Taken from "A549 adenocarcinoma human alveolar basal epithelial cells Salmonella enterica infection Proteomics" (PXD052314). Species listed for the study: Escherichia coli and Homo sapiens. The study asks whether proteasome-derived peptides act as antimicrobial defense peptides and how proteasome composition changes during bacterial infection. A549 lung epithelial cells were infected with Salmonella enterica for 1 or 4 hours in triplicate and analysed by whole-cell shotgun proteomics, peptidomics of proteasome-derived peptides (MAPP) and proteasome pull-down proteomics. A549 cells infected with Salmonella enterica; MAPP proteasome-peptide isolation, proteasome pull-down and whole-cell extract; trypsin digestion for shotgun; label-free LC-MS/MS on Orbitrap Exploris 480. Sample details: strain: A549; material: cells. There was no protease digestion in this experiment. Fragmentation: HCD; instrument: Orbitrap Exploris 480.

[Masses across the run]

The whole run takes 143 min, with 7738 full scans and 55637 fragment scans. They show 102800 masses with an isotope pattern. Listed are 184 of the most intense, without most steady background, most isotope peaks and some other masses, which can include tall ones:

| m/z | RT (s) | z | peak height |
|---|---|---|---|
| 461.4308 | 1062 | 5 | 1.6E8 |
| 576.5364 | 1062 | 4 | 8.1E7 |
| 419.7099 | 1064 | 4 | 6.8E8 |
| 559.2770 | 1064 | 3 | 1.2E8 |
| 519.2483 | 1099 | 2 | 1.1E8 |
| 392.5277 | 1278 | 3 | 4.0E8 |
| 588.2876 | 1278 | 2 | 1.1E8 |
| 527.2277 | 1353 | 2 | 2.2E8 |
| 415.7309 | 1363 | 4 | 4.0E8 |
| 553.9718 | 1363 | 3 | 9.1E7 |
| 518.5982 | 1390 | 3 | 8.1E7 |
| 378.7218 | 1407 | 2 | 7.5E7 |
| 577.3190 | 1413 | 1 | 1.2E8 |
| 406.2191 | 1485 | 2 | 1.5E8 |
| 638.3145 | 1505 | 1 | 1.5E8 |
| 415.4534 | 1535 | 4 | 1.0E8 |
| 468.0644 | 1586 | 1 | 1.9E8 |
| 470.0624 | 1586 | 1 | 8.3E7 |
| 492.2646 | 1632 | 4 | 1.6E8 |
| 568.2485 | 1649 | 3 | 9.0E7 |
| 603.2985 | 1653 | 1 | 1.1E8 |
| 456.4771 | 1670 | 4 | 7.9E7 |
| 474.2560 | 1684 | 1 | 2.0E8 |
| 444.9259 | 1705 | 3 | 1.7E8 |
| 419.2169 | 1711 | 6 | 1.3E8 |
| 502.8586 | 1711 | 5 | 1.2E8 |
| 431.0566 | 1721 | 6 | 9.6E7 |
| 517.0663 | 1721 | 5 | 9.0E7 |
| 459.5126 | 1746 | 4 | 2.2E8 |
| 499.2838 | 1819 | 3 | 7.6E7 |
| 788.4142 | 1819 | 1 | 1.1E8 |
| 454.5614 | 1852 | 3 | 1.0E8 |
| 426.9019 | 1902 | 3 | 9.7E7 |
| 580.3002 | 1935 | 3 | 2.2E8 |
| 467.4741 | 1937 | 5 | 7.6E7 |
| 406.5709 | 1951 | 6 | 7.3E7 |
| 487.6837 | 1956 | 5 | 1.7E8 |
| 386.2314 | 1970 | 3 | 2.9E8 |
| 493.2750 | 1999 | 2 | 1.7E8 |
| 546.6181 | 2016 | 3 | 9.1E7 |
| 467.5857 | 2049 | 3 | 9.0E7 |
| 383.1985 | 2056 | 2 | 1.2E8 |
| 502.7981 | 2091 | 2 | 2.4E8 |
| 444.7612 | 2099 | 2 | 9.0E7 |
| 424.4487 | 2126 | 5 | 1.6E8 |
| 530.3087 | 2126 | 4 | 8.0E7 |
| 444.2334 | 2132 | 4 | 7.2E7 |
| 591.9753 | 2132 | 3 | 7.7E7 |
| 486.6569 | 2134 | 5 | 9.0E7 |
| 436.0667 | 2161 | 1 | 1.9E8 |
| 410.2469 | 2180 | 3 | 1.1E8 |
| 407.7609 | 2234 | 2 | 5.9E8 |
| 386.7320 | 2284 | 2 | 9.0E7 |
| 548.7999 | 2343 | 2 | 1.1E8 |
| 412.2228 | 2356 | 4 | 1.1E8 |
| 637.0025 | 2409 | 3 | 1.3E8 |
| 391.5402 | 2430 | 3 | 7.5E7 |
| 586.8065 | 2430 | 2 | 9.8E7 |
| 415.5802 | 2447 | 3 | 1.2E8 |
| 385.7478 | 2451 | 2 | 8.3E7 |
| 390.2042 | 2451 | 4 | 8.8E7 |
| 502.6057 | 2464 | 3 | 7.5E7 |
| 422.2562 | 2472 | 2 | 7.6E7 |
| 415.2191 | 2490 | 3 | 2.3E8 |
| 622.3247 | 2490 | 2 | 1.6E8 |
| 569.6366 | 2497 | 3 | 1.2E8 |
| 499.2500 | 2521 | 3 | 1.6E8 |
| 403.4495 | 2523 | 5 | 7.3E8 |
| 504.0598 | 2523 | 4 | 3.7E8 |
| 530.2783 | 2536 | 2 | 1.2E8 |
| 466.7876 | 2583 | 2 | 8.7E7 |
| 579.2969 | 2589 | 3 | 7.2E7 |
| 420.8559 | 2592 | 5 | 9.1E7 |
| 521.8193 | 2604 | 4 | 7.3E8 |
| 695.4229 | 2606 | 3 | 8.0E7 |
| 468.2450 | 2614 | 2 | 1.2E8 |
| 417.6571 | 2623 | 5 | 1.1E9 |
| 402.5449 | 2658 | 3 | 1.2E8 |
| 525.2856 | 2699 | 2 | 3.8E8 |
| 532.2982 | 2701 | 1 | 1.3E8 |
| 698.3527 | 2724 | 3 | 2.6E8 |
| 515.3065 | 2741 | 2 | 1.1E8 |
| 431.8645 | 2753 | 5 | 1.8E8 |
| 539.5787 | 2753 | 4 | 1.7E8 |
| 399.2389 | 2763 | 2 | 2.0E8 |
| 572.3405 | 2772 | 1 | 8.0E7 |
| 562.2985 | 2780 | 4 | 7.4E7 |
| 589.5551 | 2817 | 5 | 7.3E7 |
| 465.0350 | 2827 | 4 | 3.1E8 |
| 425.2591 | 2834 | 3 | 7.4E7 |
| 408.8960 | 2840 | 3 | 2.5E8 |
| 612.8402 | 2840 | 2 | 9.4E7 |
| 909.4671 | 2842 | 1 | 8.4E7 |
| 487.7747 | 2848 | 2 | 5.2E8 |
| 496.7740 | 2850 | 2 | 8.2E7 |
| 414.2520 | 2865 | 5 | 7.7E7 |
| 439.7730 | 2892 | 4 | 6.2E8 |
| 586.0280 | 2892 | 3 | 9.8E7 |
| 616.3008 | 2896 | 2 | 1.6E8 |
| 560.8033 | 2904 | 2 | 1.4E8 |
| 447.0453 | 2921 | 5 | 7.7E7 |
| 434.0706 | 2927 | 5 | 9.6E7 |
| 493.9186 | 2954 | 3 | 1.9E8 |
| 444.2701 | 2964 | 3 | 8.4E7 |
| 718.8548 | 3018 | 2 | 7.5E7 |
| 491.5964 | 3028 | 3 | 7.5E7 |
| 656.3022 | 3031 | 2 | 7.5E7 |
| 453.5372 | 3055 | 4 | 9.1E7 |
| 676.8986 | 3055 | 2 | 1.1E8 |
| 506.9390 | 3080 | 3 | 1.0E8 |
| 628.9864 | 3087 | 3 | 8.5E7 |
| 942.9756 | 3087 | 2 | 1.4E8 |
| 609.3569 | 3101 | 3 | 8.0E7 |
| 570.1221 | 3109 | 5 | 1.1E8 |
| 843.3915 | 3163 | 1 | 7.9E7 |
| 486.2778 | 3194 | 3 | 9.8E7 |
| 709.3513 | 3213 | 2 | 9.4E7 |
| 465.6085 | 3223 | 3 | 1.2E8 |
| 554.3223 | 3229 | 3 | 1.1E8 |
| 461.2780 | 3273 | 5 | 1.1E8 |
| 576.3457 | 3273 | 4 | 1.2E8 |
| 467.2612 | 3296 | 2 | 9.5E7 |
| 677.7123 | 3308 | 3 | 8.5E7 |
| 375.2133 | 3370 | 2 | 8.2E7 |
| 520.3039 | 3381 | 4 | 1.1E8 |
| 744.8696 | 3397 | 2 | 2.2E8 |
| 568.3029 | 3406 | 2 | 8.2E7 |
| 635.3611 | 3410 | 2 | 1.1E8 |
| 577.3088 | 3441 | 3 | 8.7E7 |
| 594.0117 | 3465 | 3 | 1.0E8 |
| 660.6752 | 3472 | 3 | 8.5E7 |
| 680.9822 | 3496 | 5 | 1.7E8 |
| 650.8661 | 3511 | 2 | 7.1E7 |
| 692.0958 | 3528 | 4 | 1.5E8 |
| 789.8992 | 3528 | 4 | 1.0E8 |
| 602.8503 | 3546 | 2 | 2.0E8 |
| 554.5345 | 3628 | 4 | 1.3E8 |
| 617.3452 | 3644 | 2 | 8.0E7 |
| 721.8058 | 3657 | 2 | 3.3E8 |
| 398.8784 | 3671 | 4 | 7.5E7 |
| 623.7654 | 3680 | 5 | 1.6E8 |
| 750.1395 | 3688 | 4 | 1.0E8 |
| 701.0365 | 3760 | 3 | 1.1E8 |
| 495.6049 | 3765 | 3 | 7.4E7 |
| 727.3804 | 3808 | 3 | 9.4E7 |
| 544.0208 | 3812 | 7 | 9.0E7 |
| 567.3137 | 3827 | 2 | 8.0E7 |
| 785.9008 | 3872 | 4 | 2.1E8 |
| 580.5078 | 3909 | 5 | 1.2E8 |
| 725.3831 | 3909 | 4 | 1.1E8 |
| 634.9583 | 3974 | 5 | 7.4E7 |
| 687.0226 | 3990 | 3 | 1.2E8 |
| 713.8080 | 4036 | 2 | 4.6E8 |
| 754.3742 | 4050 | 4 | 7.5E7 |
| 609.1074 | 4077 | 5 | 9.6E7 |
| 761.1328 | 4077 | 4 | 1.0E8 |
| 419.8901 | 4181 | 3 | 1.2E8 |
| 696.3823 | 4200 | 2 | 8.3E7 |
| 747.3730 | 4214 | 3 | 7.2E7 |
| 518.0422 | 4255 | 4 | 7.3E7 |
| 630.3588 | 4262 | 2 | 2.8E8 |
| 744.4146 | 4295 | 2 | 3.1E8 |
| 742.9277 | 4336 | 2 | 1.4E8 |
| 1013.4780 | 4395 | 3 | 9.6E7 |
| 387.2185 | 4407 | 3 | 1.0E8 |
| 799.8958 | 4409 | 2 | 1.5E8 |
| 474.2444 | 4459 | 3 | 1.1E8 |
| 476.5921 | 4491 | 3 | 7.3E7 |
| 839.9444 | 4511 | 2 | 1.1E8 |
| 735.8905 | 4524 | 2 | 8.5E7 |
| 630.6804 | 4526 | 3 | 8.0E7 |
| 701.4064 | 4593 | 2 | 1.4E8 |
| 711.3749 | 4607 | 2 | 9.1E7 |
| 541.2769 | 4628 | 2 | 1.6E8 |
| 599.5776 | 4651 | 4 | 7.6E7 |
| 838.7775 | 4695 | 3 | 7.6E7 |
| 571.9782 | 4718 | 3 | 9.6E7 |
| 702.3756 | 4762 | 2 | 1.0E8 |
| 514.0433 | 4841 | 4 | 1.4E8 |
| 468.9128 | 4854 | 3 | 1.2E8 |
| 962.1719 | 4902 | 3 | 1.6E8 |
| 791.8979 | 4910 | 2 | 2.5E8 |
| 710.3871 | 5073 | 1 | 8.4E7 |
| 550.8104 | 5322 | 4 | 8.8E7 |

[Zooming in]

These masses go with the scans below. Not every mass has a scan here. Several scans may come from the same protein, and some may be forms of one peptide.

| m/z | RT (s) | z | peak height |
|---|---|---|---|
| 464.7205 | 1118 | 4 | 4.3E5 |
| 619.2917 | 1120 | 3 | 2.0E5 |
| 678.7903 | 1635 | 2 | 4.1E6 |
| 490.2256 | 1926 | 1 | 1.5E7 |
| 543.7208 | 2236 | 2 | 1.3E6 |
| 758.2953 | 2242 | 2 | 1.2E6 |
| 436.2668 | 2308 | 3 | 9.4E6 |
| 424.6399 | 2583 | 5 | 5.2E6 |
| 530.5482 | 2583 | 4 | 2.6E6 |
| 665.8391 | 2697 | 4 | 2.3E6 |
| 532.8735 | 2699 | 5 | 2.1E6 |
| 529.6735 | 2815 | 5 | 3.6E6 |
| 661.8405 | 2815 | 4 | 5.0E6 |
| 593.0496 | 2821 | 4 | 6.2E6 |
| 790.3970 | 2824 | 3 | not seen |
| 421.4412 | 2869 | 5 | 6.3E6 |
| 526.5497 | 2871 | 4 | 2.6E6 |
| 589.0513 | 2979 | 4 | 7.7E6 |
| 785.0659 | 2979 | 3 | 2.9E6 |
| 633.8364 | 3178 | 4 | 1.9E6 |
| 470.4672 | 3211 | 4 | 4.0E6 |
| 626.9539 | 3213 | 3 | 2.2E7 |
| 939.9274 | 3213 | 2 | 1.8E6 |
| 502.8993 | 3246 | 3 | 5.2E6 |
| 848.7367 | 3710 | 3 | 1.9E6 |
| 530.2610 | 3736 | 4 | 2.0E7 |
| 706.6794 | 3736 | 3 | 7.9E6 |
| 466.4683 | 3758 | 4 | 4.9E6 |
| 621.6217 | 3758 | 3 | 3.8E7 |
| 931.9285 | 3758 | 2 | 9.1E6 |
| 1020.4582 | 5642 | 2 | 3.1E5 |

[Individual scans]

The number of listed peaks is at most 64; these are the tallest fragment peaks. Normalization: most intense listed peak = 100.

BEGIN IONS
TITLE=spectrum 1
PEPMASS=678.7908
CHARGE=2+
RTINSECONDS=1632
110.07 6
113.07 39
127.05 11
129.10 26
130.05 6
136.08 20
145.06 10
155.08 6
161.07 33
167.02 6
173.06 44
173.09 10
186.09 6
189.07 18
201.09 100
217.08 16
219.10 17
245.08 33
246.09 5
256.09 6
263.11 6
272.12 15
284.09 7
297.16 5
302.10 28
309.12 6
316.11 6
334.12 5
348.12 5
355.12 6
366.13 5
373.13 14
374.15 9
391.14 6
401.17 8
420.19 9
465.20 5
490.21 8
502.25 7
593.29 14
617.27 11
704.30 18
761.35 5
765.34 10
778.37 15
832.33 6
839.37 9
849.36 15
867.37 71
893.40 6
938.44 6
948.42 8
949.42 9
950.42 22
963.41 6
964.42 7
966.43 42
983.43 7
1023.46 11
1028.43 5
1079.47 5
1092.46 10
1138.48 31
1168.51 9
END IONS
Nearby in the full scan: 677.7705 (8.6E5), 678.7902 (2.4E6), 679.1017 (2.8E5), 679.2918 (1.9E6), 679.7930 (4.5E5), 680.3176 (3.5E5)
Sequence: GMGQKDSYVGDEA
Posterior probability: 99%
Source protein: Actin, cytoplasmic 1 (ACTB, P60709) (or a close relative)
Ion assignments: 219.10 is y2, 334.12 is y3, 391.14 is y4, 490.21 is y5, 983.43 is y9, 1168.51 is y11, 189.07 is b2, 246.09 is b3, 374.15 is b4, 502.25 is b5, 617.27 is b6, 704.30 is b7, 867.37 is b8, 966.43 is b9, 1023.46 is b10, 1138.48 is b11, 201.09 is y2-H2O, 316.11 is y3-H2O, 373.13 is y4-H2O, 849.36 is b8-H2O, 948.42 is b9-H2O, 949.42 is b9-NH3, 161.07 is a2, 839.37 is a8, 938.44 is a9, 145.06 is GD-CO internal, 173.06 is GD internal, 186.09 is GQ internal, 217.08 is DE-CO internal, 245.08 is DE internal, 272.12 is VGD internal, 284.09 is GDE-H2O internal, 302.10 is GDE internal, 348.12 is DSY-H2O internal, 366.13 is DSY internal, 401.17 is VGDE internal, 465.20 is DSYV internal, 136.08 is imm. Y

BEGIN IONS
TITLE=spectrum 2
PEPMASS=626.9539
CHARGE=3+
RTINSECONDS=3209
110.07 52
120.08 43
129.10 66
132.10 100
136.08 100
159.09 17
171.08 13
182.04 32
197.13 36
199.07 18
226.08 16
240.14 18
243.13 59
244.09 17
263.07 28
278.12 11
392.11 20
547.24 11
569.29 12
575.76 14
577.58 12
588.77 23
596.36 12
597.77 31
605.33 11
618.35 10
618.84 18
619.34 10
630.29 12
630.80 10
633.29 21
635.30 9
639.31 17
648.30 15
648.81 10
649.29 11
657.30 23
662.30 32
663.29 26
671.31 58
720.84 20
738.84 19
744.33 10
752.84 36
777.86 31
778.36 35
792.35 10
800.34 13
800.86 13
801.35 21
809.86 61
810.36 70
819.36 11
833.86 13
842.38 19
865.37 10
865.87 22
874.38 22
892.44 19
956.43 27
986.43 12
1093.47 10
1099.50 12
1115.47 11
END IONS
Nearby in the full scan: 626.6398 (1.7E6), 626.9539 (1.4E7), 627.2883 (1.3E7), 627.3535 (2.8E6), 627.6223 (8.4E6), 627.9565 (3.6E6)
Sequence: DM[Oxidation]EKIWHHTFYNEL
Posterior probability: 99%
Source protein: Actin, cytoplasmic 1 (ACTB, P60709) (or a close relative)
Ion assignments: 132.10 is y1, 263.07 is b2, 392.11 is b3, 633.29 is b5, 956.43 is b7, 547.24 is b8++, 597.77 is b9++, 671.31 is b10++, 752.84 is b11++, 809.86 is b12++, 874.38 is b13++, 243.13 is y2-H2O, 199.07 is b2-CH4SO, 569.29 is b5-CH4SO, 892.44 is b7-CH4SO, 588.77 is b9-H2O++, 662.30 is b10-H2O++, 744.33 is b11-NH3++, 865.37 is b13-H2O++, 865.87 is b13-NH3++, 226.08 is NE-H2O internal, 244.09 is NE internal, 278.12 is YN internal, 110.07 is imm. H, 120.08 is imm. F, 136.08 is imm. Y, 159.09 is imm. W, 810.36 is b12++ M+1

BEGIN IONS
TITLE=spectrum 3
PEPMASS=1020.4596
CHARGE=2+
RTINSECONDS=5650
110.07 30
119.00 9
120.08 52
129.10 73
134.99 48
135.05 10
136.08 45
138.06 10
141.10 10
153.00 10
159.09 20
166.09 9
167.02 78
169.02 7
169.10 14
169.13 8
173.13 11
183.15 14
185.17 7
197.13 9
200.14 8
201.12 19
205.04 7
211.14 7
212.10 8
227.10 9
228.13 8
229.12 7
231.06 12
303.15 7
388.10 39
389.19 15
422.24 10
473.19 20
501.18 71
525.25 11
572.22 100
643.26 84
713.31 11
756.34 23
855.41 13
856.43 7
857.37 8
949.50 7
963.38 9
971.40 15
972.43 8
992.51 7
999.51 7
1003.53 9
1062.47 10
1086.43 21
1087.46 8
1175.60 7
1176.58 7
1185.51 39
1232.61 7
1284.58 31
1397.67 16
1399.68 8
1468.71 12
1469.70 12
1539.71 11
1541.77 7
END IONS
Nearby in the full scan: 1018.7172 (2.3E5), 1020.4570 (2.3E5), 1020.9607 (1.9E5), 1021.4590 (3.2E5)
Sequence: [Acetyl]-DDDIAALVVDNGSGMCKAGF
Posterior probability: 99%
Source protein: Actin, cytoplasmic 1 (ACTB, P60709)
Ion assignments: 166.09 is y1, 422.24 is y4, 525.25 is y5, 713.31 is y7, 857.37 is y9, 971.40 is y10, 1086.43 is y11, 1185.51 is y12, 1284.58 is y13, 1397.67 is y14, 1468.71 is y15, 1539.71 is y16, 388.10 is b3, 501.18 is b4, 572.22 is b5, 643.26 is b6, 756.34 is b7, 855.41 is b8, 473.19 is a4, 200.14 is KA internal, 201.12 is DI-CO internal, 229.12 is DI internal, 231.06 is DD internal, 303.15 is CKA internal, 120.08 is imm. F

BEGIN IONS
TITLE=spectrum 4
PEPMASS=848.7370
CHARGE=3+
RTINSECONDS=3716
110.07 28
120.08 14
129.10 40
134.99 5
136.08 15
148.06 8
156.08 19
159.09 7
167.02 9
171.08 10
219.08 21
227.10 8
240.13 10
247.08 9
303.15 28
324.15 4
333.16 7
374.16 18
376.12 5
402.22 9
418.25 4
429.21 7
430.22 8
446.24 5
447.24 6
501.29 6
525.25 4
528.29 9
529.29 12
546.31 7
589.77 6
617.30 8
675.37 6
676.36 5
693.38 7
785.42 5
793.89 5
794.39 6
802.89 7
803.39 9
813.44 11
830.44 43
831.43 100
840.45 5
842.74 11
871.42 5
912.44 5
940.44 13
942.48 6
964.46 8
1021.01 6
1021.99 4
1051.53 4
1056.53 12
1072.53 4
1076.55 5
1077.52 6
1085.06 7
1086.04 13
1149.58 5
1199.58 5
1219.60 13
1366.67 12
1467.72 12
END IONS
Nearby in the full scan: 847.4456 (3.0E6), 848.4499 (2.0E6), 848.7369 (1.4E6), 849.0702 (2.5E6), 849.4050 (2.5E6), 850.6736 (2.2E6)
Sequence: DMEKIWHHTFYNELRVAPEE
Posterior probability: 99%
Source protein: Actin, cytoplasmic 1 (ACTB, P60709) (or a close relative)
Ion assignments: 148.06 is y1, 374.16 is y3, 813.44 is y7, 942.48 is y8, 1056.53 is y9, 1219.60 is y10, 1366.67 is y11, 1467.72 is y12, 802.89 is y13++, 871.42 is y14++, 964.46 is y15++, 1021.01 is y16++, 1085.06 is y17++, 1149.58 is y18++, 247.08 is b2, 376.12 is b3, 617.30 is b5, 803.39 is b6, 940.44 is b7, 589.77 is b9++, 1086.04 is b17++, 793.89 is y13-H2O++, 794.39 is y13-NH3++, 1076.55 is y17-NH3++, 1077.52 is b17-NH3++, 219.08 is a2, 912.44 is a7, 842.74 is precursor-H2O+++, 227.10 is PE internal, 324.15 is WH internal, 110.07 is imm. H, 120.08 is imm. F, 136.08 is imm. Y, 159.09 is imm. W

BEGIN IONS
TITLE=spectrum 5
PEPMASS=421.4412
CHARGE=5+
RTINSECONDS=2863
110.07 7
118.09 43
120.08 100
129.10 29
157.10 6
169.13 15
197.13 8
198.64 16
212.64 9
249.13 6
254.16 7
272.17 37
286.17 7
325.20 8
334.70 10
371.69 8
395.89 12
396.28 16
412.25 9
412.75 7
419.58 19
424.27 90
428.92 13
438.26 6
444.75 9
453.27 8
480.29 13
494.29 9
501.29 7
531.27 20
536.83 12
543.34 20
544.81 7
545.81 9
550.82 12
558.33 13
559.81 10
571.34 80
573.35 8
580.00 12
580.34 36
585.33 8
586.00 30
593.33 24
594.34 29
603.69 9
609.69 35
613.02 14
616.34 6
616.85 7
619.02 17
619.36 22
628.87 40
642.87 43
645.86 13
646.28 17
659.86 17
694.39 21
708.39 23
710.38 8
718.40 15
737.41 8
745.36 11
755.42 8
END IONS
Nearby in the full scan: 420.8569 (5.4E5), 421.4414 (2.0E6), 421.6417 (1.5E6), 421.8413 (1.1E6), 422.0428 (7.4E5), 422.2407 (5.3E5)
Sequence: PRAVFPSIVGRPRHQGVMV
Posterior probability: 99%
Source protein: Actin, cytoplasmic 1 (ACTB, P60709) (or a close relative)
Ion assignments: 118.09 is y1, 249.13 is y2, 718.40 is y13++, 254.16 is b2, 325.20 is b3, 424.27 is b4, 212.64 is b4++, 571.34 is b5, 286.17 is b5++, 334.70 is b6++, 755.42 is b7, 586.00 is b16+++, 619.02 is b17+++, 737.41 is b7-H2O, 543.34 is a5, 110.07 is imm. H, 120.08 is imm. F, 619.36 is b17+++ M+1

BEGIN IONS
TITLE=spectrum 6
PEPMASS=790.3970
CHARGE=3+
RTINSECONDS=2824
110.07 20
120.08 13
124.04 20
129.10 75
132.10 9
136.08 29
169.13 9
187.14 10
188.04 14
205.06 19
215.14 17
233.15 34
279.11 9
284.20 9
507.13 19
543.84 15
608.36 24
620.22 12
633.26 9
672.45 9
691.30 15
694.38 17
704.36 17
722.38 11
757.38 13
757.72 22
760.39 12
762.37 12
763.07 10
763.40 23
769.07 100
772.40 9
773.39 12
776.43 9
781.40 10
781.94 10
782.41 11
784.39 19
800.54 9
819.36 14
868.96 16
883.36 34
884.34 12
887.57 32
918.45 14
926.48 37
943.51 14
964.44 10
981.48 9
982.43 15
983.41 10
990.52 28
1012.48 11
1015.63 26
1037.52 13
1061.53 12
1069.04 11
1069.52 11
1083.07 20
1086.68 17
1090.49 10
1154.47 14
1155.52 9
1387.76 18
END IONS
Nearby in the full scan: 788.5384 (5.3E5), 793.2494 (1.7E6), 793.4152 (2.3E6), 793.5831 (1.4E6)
Sequence: GM[Oxidation]GQKDSYVGDEAQSKRGILTL
Posterior probability: 99%
Source protein: Actin, cytoplasmic 1 (ACTB, P60709) (or a close relative)
Ion assignments: 132.10 is y1, 233.15 is y2, 672.45 is y6, 800.54 is y7, 887.57 is y8, 1015.63 is y9, 1086.68 is y10, 543.84 is y10++, 608.36 is y11++, 1387.76 is y13, 694.38 is y13++, 868.96 is y16++, 926.48 is y17++, 990.52 is y18++, 1083.07 is y20++, 722.38 is y20+++, 205.06 is b2, 633.26 is b6, 883.36 is b8, 982.43 is b9, 1154.47 is b11, 1012.48 is b19++, 1069.04 is b20++, 215.14 is y2-H2O, 964.44 is b9-H2O, 1090.49 is b11-CH4SO, 769.07 is precursor-CH4SO+++, 784.39 is precursor-H2O+++, 284.20 is GIL internal, 136.08 is imm. Y

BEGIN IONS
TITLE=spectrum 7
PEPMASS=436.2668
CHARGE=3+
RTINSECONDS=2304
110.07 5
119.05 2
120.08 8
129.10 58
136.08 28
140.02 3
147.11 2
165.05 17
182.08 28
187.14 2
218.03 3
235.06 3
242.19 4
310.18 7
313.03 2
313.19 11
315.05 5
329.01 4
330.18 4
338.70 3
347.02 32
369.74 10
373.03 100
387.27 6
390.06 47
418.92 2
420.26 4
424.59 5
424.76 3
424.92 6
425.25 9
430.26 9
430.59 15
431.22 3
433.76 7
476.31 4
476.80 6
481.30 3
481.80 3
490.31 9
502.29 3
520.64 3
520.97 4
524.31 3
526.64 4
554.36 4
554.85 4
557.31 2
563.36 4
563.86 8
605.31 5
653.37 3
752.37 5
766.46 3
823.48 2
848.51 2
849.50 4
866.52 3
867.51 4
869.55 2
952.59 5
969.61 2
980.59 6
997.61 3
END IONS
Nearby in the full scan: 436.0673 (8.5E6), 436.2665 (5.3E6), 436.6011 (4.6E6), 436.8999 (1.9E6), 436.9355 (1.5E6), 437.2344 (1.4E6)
Sequence: QSKRGILTLKY
Posterior probability: 90%
Source protein: Actin, cytoplasmic 1 (ACTB, P60709) (or a close relative)
Ion assignments: 182.08 is y1, 310.18 is y2, 524.31 is y4, 557.31 is b5, 997.61 is b9, 563.36 is b10++, 653.37 is b6-NH3, 766.46 is b7-NH3, 866.52 is b8-H2O, 867.51 is b8-NH3, 433.76 is b8-H2O++, 980.59 is b9-NH3, 490.31 is b9-H2O++, 554.36 is b10-H2O++, 430.26 is precursor-H2O+++, 430.59 is precursor-NH3+++, 136.08 is imm. Y

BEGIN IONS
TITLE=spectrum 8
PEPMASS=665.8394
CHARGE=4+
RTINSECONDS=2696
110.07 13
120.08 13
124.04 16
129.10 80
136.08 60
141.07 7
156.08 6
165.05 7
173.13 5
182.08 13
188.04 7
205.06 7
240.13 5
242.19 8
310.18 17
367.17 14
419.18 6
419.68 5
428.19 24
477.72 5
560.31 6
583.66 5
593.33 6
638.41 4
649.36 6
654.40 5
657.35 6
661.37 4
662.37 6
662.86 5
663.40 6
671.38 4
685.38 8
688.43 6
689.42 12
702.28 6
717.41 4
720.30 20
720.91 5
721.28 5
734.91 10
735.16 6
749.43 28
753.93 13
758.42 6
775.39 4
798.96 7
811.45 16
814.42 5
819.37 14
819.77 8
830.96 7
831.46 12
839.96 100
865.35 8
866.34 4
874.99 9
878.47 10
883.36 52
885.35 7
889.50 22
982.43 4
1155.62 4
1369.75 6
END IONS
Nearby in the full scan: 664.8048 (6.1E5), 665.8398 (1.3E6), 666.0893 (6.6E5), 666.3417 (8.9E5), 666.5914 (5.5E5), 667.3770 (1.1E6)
Relative to scan 6, this peptide measures about 291.16 Da heavier. Shared peaks include that scan's b2, b8 and b9. Shifted by that mass, divided by the ion's charge: that scan's y10++ to 689.42 (y12++ here), y11++ to 753.93 (y13++ here), y13++ to 839.96 (y15++ here).
Sequence: GM[Oxidation]GQKDSYVGDEAQSKRGILTLKY
Posterior probability: 90%
Source protein: Actin, cytoplasmic 1 (ACTB, P60709) (or a close relative)
Ion assignments: 182.08 is y1, 310.18 is y2, 689.42 is y12++, 753.93 is y13++, 811.45 is y14++, 839.96 is y15++, 560.31 is y15+++, 889.50 is y16++, 593.33 is y16+++, 205.06 is b2, 720.30 is b7, 883.36 is b8, 982.43 is b9, 830.96 is y15-H2O++, 831.46 is y15-NH3++, 141.07 is b2-CH4SO, 702.28 is b7-H2O, 819.37 is b8-CH4SO, 865.35 is b8-H2O, 866.34 is b8-NH3, 242.19 is LK internal, 136.08 is imm. Y

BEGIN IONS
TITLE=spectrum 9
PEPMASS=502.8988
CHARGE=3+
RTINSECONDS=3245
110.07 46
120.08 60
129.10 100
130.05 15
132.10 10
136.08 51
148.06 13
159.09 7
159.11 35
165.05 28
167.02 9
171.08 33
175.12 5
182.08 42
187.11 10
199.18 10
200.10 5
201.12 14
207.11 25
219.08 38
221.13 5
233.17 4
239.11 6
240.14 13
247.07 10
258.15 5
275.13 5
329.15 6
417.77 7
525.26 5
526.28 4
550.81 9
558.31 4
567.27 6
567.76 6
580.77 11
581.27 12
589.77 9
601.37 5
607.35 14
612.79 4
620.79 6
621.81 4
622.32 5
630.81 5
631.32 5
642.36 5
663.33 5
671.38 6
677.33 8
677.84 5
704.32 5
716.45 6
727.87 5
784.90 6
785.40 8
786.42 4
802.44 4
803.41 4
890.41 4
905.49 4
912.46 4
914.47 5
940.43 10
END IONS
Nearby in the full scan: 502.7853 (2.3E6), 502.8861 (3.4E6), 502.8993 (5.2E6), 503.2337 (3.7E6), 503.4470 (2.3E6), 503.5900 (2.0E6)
Relative to scan 4, this peptide measures about 1037.51 Da lighter. Shared peaks include that scan's b2, b7 and b9++. Moved by the same mass, divided by the ion's charge: scan 4's y10 to 182.08 (y1 here), y11 to 329.15 (y2 here), y18++ to 630.81 (y9++ here).
Sequence: DMEKIWHHTFY
Posterior probability: 90%
Source protein: Actin, cytoplasmic 1 (ACTB, P60709) (or a close relative)
Ion assignments: 182.08 is y1, 329.15 is y2, 704.32 is y5, 630.81 is y9++, 247.07 is b2, 940.43 is b7, 589.77 is b9++, 275.13 is y4-H2O++, 621.81 is y9-H2O++, 580.77 is b9-H2O++, 581.27 is b9-NH3++, 219.08 is a2, 110.07 is imm. H, 120.08 is imm. F, 136.08 is imm. Y, 159.09 is imm. W, 631.32 is y9++ M+1

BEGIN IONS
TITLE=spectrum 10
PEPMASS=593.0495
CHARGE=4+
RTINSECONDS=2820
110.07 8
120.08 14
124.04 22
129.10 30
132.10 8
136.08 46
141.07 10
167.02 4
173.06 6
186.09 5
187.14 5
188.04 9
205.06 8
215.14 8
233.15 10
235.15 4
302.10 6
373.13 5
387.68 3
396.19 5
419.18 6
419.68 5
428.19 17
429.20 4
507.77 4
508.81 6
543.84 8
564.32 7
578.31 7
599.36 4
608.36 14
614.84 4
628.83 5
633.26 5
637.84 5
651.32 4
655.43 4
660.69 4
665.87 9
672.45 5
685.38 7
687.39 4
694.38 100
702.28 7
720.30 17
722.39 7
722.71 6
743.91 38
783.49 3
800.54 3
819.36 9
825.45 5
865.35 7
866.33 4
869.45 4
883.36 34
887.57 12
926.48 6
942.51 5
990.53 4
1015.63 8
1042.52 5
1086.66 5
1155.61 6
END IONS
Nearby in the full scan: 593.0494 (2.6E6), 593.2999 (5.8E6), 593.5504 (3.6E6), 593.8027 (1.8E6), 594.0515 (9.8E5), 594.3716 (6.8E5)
Same neutral mass as scan 6, at another charge and at about the same time. Recurring here: scan 6's y8, y9, y10, y10++, y11++, y13++, y17++ and y18++.
Sequence: GM[Oxidation]GQKDSYVGDEAQSKRGILTL
Posterior probability: 99%
Source protein: Actin, cytoplasmic 1 (ACTB, P60709) (or a close relative)
Ion assignments: 132.10 is y1, 233.15 is y2, 800.54 is y7, 887.57 is y8, 1015.63 is y9, 1086.66 is y10, 543.84 is y10++, 608.36 is y11++, 665.87 is y12++, 694.38 is y13++, 743.91 is y14++, 825.45 is y15++, 926.48 is y17++, 990.53 is y18++, 660.69 is y18+++, 205.06 is b2, 633.26 is b6, 720.30 is b7, 883.36 is b8, 215.14 is y2-H2O, 599.36 is y11-H2O++, 685.38 is y13-H2O++, 141.07 is b2-CH4SO, 702.28 is b7-H2O, 819.36 is b8-CH4SO, 865.35 is b8-H2O, 866.33 is b8-NH3, 173.06 is GD internal, 186.09 is GQ internal, 302.10 is GDE internal, 373.13 is GDEA internal, 136.08 is imm. Y

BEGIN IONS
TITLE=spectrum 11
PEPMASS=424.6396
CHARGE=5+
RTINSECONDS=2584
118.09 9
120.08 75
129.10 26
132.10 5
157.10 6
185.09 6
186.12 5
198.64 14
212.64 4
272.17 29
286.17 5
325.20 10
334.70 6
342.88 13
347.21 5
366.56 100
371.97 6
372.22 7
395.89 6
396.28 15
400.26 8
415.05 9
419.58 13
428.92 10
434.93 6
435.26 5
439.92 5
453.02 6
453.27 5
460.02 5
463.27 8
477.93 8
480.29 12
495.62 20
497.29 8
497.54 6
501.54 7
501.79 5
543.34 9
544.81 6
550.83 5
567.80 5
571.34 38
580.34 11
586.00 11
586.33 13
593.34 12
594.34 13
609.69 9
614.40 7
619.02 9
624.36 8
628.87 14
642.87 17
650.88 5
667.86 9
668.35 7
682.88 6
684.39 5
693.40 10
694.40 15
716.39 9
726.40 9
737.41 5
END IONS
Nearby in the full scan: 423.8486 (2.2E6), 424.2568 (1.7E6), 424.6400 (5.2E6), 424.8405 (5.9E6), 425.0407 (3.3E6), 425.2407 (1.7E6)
Relative to scan 5, the neutral mass is about 15.99 Da heavier. Recurring here: scan 5's b3, b4++, b5, b5++, b6++, b16+++, b17+++ and y1. Moved by the same mass, divided by the ion's charge: scan 5's y13++ to 726.40.
Sequence: PRAVFPSIVGRPRHQGVM[Oxidation]V
Posterior probability: 90%
Source protein: Actin, cytoplasmic 1 (ACTB, P60709) (or a close relative)
Ion assignments: 118.09 is y1, 682.88 is y12++, 726.40 is y13++, 325.20 is b3, 212.64 is b4++, 571.34 is b5, 286.17 is b5++, 334.70 is b6++, 586.00 is b16+++, 619.02 is b17+++, 650.88 is y12-CH4SO++, 694.40 is y13-CH4SO++, 737.41 is b7-H2O, 543.34 is a5, 120.08 is imm. F, 586.33 is b16+++ M+1

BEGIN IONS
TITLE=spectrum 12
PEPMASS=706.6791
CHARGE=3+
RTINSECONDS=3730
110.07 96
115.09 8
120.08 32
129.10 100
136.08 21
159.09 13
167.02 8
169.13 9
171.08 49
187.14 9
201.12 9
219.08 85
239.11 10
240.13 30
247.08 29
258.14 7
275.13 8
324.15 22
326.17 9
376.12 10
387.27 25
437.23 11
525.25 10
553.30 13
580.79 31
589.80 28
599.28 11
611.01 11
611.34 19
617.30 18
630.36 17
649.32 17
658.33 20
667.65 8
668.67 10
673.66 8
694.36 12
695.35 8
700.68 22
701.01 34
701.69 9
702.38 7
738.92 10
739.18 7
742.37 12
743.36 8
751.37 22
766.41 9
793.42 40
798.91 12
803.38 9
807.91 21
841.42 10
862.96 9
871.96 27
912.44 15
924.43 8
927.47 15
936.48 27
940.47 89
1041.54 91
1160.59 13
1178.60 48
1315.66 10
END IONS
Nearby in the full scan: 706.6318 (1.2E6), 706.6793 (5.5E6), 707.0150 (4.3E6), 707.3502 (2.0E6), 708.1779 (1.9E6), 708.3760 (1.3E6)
Compared with scan 4, this peptide measures about 426.17 Da lighter. Shared peaks include that scan's b2, b3, b5 and b6. Shifted by that mass, divided by the ion's charge: scan 4's y7 to 387.27 (y3 here), y9 to 630.36 (y5 here), y10 to 793.42 (y6 here), y12 to 1041.54 (y8 here), y13++ to 589.80 (y9++ here).
Sequence: DMEKIWHHTFYNELRV
Posterior probability: 99%
Source protein: Actin, cytoplasmic 1 (ACTB, P60709) (or a close relative)
Ion assignments: 387.27 is y3, 630.36 is y5, 793.42 is y6, 1041.54 is y8, 1178.60 is y9, 589.80 is y9++, 1315.66 is y10, 658.33 is y10++, 751.37 is y11++, 807.91 is y12++, 871.96 is y13++, 936.48 is y14++, 247.08 is b2, 376.12 is b3, 617.30 is b5, 803.38 is b6, 1160.59 is y9-H2O, 580.79 is y9-H2O++, 649.32 is y10-H2O++, 742.37 is y11-H2O++, 798.91 is y12-H2O++, 862.96 is y13-H2O++, 927.47 is y14-H2O++, 599.28 is b5-H2O, 219.08 is a2, 700.68 is precursor-H2O+++, 701.01 is precursor-NH3+++, 239.11 is HT internal, 240.13 is EK-H2O internal, 258.14 is EK internal, 275.13 is HH internal, 324.15 is WH internal, 437.23 is IWH internal, 110.07 is imm. H, 120.08 is imm. F, 136.08 is imm. Y, 159.09 is imm. W

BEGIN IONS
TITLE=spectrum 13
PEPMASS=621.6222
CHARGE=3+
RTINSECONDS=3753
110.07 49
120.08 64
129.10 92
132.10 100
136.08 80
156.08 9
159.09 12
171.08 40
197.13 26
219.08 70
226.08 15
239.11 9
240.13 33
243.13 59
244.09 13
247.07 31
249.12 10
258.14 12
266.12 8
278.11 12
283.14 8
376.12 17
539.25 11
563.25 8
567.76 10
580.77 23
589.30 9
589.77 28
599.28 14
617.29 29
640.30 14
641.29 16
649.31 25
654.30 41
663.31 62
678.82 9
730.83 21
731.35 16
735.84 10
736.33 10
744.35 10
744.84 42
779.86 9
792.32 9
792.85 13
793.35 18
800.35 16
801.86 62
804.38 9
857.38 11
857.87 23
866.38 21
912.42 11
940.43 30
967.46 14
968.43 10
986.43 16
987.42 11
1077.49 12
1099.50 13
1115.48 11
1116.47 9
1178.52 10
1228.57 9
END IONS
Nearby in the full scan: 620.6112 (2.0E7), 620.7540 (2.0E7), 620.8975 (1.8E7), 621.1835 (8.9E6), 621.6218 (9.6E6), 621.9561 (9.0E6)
Compared with scan 2, this peptide measures about 16.00 Da lighter. Shared peaks include that scan's y1. Moved by the same mass, divided by the ion's charge: that scan's b2 to 247.07, b3 to 376.12, b5 to 617.29, b7 to 940.43, b8++ to 539.25.
Sequence: DMEKIWHHTFYNEL
Posterior probability: 99%
Source protein: Actin, cytoplasmic 1 (ACTB, P60709) (or a close relative)
Ion assignments: 132.10 is y1, 247.07 is b2, 376.12 is b3, 617.29 is b5, 940.43 is b7, 1077.49 is b8, 539.25 is b8++, 589.77 is b9++, 663.31 is b10++, 744.84 is b11++, 801.86 is b12++, 866.38 is b13++, 243.13 is y2-H2O, 244.09 is b4-NH3++, 599.28 is b5-H2O, 580.77 is b9-H2O++, 654.30 is b10-H2O++, 736.33 is b11-NH3++, 792.85 is b12-H2O++, 793.35 is b12-NH3++, 857.38 is b13-H2O++, 857.87 is b13-NH3++, 219.08 is a2, 589.30 is a5, 239.11 is HT internal, 240.13 is EK-H2O internal, 249.12 is TF internal, 258.14 is EK internal, 278.11 is YN internal, 110.07 is imm. H, 120.08 is imm. F, 136.08 is imm. Y, 159.09 is imm. W

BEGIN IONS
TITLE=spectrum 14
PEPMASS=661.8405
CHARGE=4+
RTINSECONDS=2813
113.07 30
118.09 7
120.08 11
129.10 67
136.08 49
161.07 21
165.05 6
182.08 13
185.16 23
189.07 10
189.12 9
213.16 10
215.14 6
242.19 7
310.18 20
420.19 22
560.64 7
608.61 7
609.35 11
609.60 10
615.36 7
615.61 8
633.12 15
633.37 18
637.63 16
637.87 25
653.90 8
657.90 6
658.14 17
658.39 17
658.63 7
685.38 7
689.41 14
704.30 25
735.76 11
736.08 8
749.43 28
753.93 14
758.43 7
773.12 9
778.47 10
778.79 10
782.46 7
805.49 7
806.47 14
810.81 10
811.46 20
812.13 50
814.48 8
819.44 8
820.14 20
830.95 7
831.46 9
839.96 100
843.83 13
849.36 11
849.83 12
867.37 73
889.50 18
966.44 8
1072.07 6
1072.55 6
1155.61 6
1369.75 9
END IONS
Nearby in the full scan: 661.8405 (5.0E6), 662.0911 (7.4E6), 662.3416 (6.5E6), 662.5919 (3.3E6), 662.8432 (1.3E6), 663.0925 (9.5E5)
Compared with scan 8, the neutral mass is about 16.00 Da lighter. The peaks in common include that scan's y1, y2, y12++, y13++, y15++ and y16++. Moved by the same mass: scan 8's b2 to 189.07, b7 to 704.30, b8 to 867.37, b9 to 966.44.
Sequence: GMGQKDSYVGDEAQSKRGILTLKY
Posterior probability: 90%
Source protein: Actin, cytoplasmic 1 (ACTB, P60709) (or a close relative)
Ion assignments: 182.08 is y1, 310.18 is y2, 653.90 is y11++, 689.41 is y12++, 753.93 is y13++, 839.96 is y15++, 889.50 is y16++, 819.44 is y22+++, 189.07 is b2, 704.30 is b7, 867.37 is b8, 966.44 is b9, 830.95 is y15-H2O++, 849.36 is b8-H2O, 161.07 is a2, 215.14 is LT internal, 242.19 is LK internal, 136.08 is imm. Y, 831.46 is y15-H2O++ M+1

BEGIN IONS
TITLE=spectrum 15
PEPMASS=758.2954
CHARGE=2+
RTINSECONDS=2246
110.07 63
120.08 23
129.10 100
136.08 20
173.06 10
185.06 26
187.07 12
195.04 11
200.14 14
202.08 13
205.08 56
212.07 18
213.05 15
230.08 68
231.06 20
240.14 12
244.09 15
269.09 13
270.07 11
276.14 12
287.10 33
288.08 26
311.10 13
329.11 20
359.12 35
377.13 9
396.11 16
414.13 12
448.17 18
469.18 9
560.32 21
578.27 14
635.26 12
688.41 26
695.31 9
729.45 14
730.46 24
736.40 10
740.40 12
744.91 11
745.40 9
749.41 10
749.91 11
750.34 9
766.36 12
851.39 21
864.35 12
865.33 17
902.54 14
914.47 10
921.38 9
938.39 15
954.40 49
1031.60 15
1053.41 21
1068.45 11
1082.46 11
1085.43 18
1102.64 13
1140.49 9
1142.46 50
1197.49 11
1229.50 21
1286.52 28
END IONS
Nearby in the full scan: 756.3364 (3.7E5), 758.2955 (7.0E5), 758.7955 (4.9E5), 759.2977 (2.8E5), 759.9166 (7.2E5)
Sequence: DNGSGMCKAGFAGDDA
Posterior probability: 99%
Source protein: Actin, cytoplasmic 1 (ACTB, P60709) (or a close relative)
Ion assignments: 205.08 is y2, 377.13 is y4, 448.17 is y5, 851.39 is y9, 954.40 is y10, 1085.43 is y11, 1142.46 is y12, 1229.50 is y13, 1286.52 is y14, 230.08 is b2, 287.10 is b3, 187.07 is y2-H2O, 359.12 is y4-H2O, 635.26 is y14-NH3++, 212.07 is b2-H2O, 213.05 is b2-NH3, 269.09 is b3-H2O, 270.07 is b3-NH3, 414.13 is b5-NH3, 202.08 is a2, 173.06 is GD internal, 200.14 is KA internal, 231.06 is DD internal, 244.09 is AGD internal, 276.14 is AGF internal, 288.08 is GDD internal, 120.08 is imm. F

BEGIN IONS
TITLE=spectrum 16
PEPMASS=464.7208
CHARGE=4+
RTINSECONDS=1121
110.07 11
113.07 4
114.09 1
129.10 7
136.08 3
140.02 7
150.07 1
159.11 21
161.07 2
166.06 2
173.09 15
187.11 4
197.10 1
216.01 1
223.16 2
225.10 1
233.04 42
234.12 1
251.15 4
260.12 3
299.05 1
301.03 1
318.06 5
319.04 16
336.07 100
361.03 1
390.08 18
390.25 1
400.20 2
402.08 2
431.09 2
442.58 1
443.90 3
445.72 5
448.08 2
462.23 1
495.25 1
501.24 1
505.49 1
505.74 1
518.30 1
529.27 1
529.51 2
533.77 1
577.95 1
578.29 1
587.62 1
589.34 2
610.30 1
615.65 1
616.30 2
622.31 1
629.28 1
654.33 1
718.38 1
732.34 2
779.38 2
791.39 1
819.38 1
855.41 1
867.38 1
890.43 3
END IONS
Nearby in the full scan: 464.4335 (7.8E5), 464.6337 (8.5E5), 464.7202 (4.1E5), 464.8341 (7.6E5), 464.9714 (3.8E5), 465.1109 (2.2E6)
Against scan 1, this peptide measures about 499.29 Da heavier. The peaks in common include that scan's b8. Shifted by that mass: that scan's y2 to 718.38 (y6 here), y4 to 890.43 (y8 here).
Sequence: GMGQKDSYVGDEAQSKR
Posterior probability: 90%
Source protein: Actin, cytoplasmic 1 (ACTB, P60709) (or a close relative)
Ion assignments: 390.25 is y3, 518.30 is y4, 589.34 is y5, 718.38 is y6, 890.43 is y8, 445.72 is y8++, 495.25 is y9++, 867.38 is b8, 161.07 is a2, 136.08 is imm. Y

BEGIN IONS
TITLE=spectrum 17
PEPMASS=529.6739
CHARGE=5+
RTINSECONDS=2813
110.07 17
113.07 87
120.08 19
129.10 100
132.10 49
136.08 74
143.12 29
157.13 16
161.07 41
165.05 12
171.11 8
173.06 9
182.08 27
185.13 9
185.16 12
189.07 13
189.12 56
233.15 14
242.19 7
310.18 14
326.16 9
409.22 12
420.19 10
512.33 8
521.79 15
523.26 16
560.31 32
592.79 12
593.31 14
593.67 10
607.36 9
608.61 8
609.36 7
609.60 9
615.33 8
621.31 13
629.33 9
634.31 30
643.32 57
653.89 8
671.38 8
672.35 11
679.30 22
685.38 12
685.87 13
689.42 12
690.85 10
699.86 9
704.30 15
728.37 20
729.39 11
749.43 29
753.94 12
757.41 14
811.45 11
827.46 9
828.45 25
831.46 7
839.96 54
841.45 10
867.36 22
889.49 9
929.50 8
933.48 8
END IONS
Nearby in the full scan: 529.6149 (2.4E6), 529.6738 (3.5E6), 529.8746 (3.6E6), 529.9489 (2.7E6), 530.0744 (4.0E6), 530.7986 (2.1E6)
Same neutral mass as scan 14, at another charge and at about the same time. Recurring here: that scan's b8, y1, y2, y11++, y12++, y13++, y15++ and y16++.
Sequence: GMGQKDSYVGDEAQSKRGILTLKY
Posterior probability: 90%
Source protein: Actin, cytoplasmic 1 (ACTB, P60709) (or a close relative)
Ion assignments: 182.08 is y1, 310.18 is y2, 653.89 is y11++, 689.42 is y12++, 753.94 is y13++, 811.45 is y14++, 839.96 is y15++, 560.31 is y15+++, 889.49 is y16++, 189.07 is b2, 704.30 is b7, 867.36 is b8, 831.46 is y15-NH3++, 161.07 is a2, 136.08 is imm. Y

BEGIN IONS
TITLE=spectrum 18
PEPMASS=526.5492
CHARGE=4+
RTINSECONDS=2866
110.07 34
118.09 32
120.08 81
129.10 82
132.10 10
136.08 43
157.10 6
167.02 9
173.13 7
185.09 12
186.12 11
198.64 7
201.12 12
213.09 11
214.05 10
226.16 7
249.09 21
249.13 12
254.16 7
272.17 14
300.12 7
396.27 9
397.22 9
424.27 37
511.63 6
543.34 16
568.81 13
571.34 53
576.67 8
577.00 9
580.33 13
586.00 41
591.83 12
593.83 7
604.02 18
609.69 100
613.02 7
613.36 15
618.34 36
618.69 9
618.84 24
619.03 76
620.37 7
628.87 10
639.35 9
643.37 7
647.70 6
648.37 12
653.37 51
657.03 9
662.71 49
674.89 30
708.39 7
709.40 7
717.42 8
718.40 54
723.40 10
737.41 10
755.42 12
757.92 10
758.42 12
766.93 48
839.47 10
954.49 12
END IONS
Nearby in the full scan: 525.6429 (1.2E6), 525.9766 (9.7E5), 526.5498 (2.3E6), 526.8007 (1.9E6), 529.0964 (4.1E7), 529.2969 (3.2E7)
The same neutral mass as scan 5, in a different charge state and at about the same time. Recurring here: scan 5's b4, b5, b7, b16+++, b17+++, y1, y2 and y13++.
Sequence: PRAVFPSIVGRPRHQGVMV
Posterior probability: 99%
Source protein: Actin, cytoplasmic 1 (ACTB, P60709) (or a close relative)
Ion assignments: 118.09 is y1, 249.13 is y2, 568.81 is y10++, 618.34 is y11++, 674.89 is y12++, 718.40 is y13++, 766.93 is y14++, 511.63 is y14+++, 254.16 is b2, 424.27 is b4, 571.34 is b5, 755.42 is b7, 586.00 is b16+++, 619.03 is b17+++, 662.71 is b18+++, 709.40 is y13-H2O++, 757.92 is y14-H2O++, 758.42 is y14-NH3++, 737.41 is b7-H2O, 396.27 is a4, 543.34 is a5, 129.10 is VG-CO internal, 157.10 is VG internal, 173.13 is SI-CO internal, 185.09 is PS internal, 201.12 is SI internal, 110.07 is imm. H, 120.08 is imm. F

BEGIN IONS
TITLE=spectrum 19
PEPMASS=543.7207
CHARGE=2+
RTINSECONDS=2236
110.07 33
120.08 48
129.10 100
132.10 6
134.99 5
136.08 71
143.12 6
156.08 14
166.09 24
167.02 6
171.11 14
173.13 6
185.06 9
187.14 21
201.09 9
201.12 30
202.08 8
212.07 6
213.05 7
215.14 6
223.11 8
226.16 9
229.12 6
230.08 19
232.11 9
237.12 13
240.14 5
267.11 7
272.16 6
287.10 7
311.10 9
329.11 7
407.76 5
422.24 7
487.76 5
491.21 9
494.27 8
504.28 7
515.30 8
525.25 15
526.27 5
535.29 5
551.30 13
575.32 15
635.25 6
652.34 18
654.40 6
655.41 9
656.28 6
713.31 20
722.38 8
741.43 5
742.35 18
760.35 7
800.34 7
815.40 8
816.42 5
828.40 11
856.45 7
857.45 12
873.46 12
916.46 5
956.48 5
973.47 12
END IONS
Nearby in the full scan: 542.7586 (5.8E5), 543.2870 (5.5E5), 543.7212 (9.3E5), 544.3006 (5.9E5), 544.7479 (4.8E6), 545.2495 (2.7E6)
Relative to scan 15, this peptide measures about 429.15 Da lighter. Shared peaks include scan 15's b2 and b3. Moved by the same mass: scan 15's y9 to 422.24 (y4 here), y10 to 525.25 (y5 here), y11 to 656.28 (y6 here), y12 to 713.31 (y7 here), y13 to 800.34 (y8 here).
Sequence: DNGSGMCKAGF
Posterior probability: 99%
Source protein: Actin, cytoplasmic 1 (ACTB, P60709) (or a close relative)
Ion assignments: 166.09 is y1, 223.11 is y2, 422.24 is y4, 525.25 is y5, 656.28 is y6, 713.31 is y7, 800.34 is y8, 230.08 is b2, 287.10 is b3, 212.07 is b2-H2O, 213.05 is b2-NH3, 202.08 is a2, 120.08 is imm. F

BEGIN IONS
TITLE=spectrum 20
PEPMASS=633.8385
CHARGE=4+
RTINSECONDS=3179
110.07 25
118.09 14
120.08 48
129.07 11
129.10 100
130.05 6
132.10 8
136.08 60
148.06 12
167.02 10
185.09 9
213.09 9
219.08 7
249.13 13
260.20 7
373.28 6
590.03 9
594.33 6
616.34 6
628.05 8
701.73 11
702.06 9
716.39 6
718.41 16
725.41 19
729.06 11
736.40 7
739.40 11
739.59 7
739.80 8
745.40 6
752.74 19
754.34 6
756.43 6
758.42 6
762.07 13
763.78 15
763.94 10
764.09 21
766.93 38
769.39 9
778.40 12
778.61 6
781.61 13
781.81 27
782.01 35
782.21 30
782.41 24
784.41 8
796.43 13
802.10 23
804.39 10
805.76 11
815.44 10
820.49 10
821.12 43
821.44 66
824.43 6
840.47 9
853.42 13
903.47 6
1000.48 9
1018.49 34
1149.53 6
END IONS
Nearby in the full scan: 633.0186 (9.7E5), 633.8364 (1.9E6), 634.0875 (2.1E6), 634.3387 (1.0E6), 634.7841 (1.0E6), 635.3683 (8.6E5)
Compared with scan 5, the neutral mass is about 429.16 Da heavier. The peaks in common include that scan's y1, y2 and y13++. Shifted by that mass, divided by the ion's charge: scan 5's b3 to 754.34 (b8 here), b4 to 853.42 (b9 here), b5 to 1000.48 (b10 here), b16+++ to 729.06 (b21+++ here), b17+++ to 762.07 (b22+++ here).
Sequence: AGDDAPRAVFPSIVGRPRHQGVMV
Posterior probability: 90%
Source protein: Actin, cytoplasmic 1 (ACTB, P60709) (or a close relative)
Ion assignments: 118.09 is y1, 249.13 is y2, 718.41 is y13++, 766.93 is y14++, 840.47 is y15++, 701.73 is y19+++, 725.41 is y20+++, 802.10 is y22+++, 129.07 is b2, 754.34 is b8, 853.42 is b9, 1000.48 is b10, 729.06 is b21+++, 762.07 is b22+++, 805.76 is b23+++, 758.42 is y14-NH3++, 796.43 is b16-H2O++, 110.07 is imm. H, 120.08 is imm. F

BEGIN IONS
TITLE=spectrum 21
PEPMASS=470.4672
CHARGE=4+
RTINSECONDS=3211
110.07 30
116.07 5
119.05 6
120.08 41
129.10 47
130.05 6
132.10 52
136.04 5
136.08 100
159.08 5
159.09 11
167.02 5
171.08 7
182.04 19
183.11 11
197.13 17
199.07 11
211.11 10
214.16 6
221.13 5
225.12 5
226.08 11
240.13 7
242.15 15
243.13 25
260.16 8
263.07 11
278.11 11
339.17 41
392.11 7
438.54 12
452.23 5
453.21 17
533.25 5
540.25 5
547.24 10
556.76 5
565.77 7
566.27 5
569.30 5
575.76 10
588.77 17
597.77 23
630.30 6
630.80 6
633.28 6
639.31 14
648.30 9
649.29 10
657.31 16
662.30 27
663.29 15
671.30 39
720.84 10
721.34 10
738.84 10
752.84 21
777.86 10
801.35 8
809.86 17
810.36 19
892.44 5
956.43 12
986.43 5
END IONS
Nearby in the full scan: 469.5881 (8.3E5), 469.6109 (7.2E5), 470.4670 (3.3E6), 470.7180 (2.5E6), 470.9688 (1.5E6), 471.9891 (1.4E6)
Same neutral mass as scan 2, at another charge and at about the same time. Shared peaks include that scan's b3, b7, b8++, b9++, b10++, b11++, b12++ and y1.
Sequence: DM[Oxidation]EKIWHHTFYNEL
Posterior probability: 99%
Source protein: Actin, cytoplasmic 1 (ACTB, P60709) (or a close relative)
Ion assignments: 132.10 is y1, 263.07 is b2, 392.11 is b3, 956.43 is b7, 547.24 is b8++, 597.77 is b9++, 671.30 is b10++, 752.84 is b11++, 809.86 is b12++, 243.13 is y2-H2O, 453.21 is y7-H2O++, 199.07 is b2-CH4SO, 569.30 is b5-CH4SO, 892.44 is b7-CH4SO, 588.77 is b9-H2O++, 662.30 is b10-H2O++, 278.11 is YN internal, 110.07 is imm. H, 120.08 is imm. F, 136.08 is imm. Y, 159.09 is imm. W, 810.36 is b12++ M+1

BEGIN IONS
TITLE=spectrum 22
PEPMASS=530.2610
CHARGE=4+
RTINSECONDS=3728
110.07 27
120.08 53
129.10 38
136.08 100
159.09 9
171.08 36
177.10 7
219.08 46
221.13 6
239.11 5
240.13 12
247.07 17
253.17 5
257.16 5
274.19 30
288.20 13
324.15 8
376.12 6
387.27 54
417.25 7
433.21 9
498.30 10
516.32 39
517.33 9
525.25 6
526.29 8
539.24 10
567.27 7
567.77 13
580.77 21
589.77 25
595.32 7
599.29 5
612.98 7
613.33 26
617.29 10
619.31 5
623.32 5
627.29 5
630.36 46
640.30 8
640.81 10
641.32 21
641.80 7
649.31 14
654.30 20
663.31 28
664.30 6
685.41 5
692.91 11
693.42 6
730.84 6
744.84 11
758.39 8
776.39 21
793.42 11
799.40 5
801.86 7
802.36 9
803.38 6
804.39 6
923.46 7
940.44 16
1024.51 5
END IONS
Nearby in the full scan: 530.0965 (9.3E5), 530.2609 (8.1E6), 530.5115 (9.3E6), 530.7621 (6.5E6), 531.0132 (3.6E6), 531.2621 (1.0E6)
Same neutral mass as scan 12, at another charge and at about the same time. The peaks in common include that scan's b2, b3, b5, b6, y3, y5 and y6.
Sequence: DMEKIWHHTFYNELRV
Posterior probability: 99%
Source protein: Actin, cytoplasmic 1 (ACTB, P60709) (or a close relative)
Ion assignments: 274.19 is y2, 387.27 is y3, 516.32 is y4, 630.36 is y5, 793.42 is y6, 247.07 is b2, 376.12 is b3, 617.29 is b5, 803.38 is b6, 940.44 is b7, 589.77 is b9++, 663.31 is b10++, 744.84 is b11++, 801.86 is b12++, 257.16 is y2-NH3, 498.30 is y4-H2O, 613.33 is y5-NH3, 776.39 is y6-NH3, 923.46 is y7-NH3, 1024.51 is y8-NH3, 799.40 is y12-NH3++, 599.29 is b5-H2O, 580.77 is b9-H2O++, 654.30 is b10-H2O++, 219.08 is a2, 239.11 is HT internal, 324.15 is WH internal, 110.07 is imm. H, 120.08 is imm. F, 136.08 is imm. Y, 159.09 is imm. W, 802.36 is b12++ M+1, 804.39 is b6 M+1

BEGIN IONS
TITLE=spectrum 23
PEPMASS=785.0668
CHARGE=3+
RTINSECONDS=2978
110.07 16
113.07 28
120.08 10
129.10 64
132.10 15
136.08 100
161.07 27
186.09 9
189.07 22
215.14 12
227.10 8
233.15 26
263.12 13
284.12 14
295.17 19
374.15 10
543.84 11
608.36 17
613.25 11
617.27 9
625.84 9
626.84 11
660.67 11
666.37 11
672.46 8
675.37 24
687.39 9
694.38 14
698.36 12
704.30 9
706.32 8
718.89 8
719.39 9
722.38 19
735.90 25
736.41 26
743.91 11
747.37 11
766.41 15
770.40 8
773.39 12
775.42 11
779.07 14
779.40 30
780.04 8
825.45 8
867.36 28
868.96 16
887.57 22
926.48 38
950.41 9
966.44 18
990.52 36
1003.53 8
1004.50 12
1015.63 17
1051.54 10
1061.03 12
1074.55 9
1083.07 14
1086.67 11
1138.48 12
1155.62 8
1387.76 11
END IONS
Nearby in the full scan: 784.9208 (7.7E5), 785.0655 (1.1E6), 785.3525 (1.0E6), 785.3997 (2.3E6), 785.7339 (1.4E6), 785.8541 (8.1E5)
Relative to scan 10, the neutral mass is about 15.99 Da lighter. Recurring here: scan 10's y10, y10++, y11++, y13++, y14++, y15++, y17++ and y18++. Shifted by that mass: scan 10's b2 to 189.07, b6 to 617.27, b7 to 704.30, b8 to 867.36.
Sequence: GMGQKDSYVGDEAQSKRGILTL
Posterior probability: 99%
Source protein: Actin, cytoplasmic 1 (ACTB, P60709) (or a close relative)
Ion assignments: 132.10 is y1, 233.15 is y2, 887.57 is y8, 1015.63 is y9, 1086.67 is y10, 543.84 is y10++, 608.36 is y11++, 1387.76 is y13, 694.38 is y13++, 743.91 is y14++, 825.45 is y15++, 868.96 is y16++, 926.48 is y17++, 990.52 is y18++, 1083.07 is y20++, 722.38 is y20+++, 189.07 is b2, 374.15 is b4, 617.27 is b6, 704.30 is b7, 867.36 is b8, 966.44 is b9, 1138.48 is b11, 1004.50 is b19++, 1061.03 is b20++, 215.14 is y2-H2O, 1074.55 is y20-NH3++, 161.07 is a2, 779.07 is precursor-H2O+++, 779.40 is precursor-NH3+++, 186.09 is GQ internal, 136.08 is imm. Y

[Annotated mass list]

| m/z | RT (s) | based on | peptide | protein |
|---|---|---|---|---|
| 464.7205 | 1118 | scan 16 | GMGQKDSYVGDEAQSKR | ACTB (or a close relative) |
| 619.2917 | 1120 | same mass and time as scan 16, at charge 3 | GMGQKDSYVGDEAQSKR | ACTB (or a close relative) |
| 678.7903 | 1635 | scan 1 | GMGQKDSYVGDEA | ACTB (or a close relative) |
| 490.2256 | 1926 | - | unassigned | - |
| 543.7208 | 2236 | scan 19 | DNGSGMCKAGF | ACTB (or a close relative) |
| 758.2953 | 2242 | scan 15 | DNGSGMCKAGFAGDDA | ACTB (or a close relative) |
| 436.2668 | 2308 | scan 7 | QSKRGILTLKY | ACTB (or a close relative) |
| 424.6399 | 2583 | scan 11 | PRAVFPSIVGRPRHQGVM[Oxidation]V | ACTB (or a close relative) |
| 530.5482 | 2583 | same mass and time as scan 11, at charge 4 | PRAVFPSIVGRPRHQGVM[Oxidation]V | ACTB (or a close relative) |
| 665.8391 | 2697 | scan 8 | GM[Oxidation]GQKDSYVGDEAQSKRGILTLKY | ACTB (or a close relative) |
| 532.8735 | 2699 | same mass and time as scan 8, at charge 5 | GM[Oxidation]GQKDSYVGDEAQSKRGILTLKY | ACTB (or a close relative) |
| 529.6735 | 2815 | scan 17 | GMGQKDSYVGDEAQSKRGILTLKY | ACTB (or a close relative) |
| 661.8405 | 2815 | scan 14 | GMGQKDSYVGDEAQSKRGILTLKY | ACTB (or a close relative) |
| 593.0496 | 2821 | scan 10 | GM[Oxidation]GQKDSYVGDEAQSKRGILTL | ACTB (or a close relative) |
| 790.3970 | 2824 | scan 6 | GM[Oxidation]GQKDSYVGDEAQSKRGILTL | ACTB (or a close relative) |
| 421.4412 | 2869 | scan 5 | PRAVFPSIVGRPRHQGVMV | ACTB (or a close relative) |
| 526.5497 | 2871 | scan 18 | PRAVFPSIVGRPRHQGVMV | ACTB (or a close relative) |
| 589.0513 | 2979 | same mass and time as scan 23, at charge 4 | GMGQKDSYVGDEAQSKRGILTL | ACTB (or a close relative) |
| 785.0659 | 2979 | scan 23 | GMGQKDSYVGDEAQSKRGILTL | ACTB (or a close relative) |
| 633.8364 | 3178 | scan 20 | AGDDAPRAVFPSIVGRPRHQGVMV | ACTB (or a close relative) |
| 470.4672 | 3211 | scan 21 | DM[Oxidation]EKIWHHTFYNEL | ACTB (or a close relative) |
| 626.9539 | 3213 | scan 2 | DM[Oxidation]EKIWHHTFYNEL | ACTB (or a close relative) |
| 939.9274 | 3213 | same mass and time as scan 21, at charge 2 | DM[Oxidation]EKIWHHTFYNEL | ACTB (or a close relative) |
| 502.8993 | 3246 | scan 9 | DMEKIWHHTFY | ACTB (or a close relative) |
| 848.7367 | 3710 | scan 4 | DMEKIWHHTFYNELRVAPEE | ACTB (or a close relative) |
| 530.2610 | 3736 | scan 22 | DMEKIWHHTFYNELRV | ACTB (or a close relative) |
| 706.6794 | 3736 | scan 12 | DMEKIWHHTFYNELRV | ACTB (or a close relative) |
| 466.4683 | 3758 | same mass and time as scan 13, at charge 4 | DMEKIWHHTFYNEL | ACTB (or a close relative) |
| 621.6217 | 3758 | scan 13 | DMEKIWHHTFYNEL | ACTB (or a close relative) |
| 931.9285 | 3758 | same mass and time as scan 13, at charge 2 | DMEKIWHHTFYNEL | ACTB (or a close relative) |
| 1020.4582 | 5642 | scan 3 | [Acetyl]-DDDIAALVVDNGSGMCKAGF | ACTB |

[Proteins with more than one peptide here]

- Scans 1, 2, 3, 4, 5, 6, 7, 8, 9, 10, 11, 12, 13, 14, 15, 16, 17, 18, 19, 20, 21, 22 and 23: 14 peptides of Actin, cytoplasmic 1 (ACTB, P60709). These scans cover residues 2-69 and 81-100 of its 375 residues. 13 of the peptides could also come from a close relative.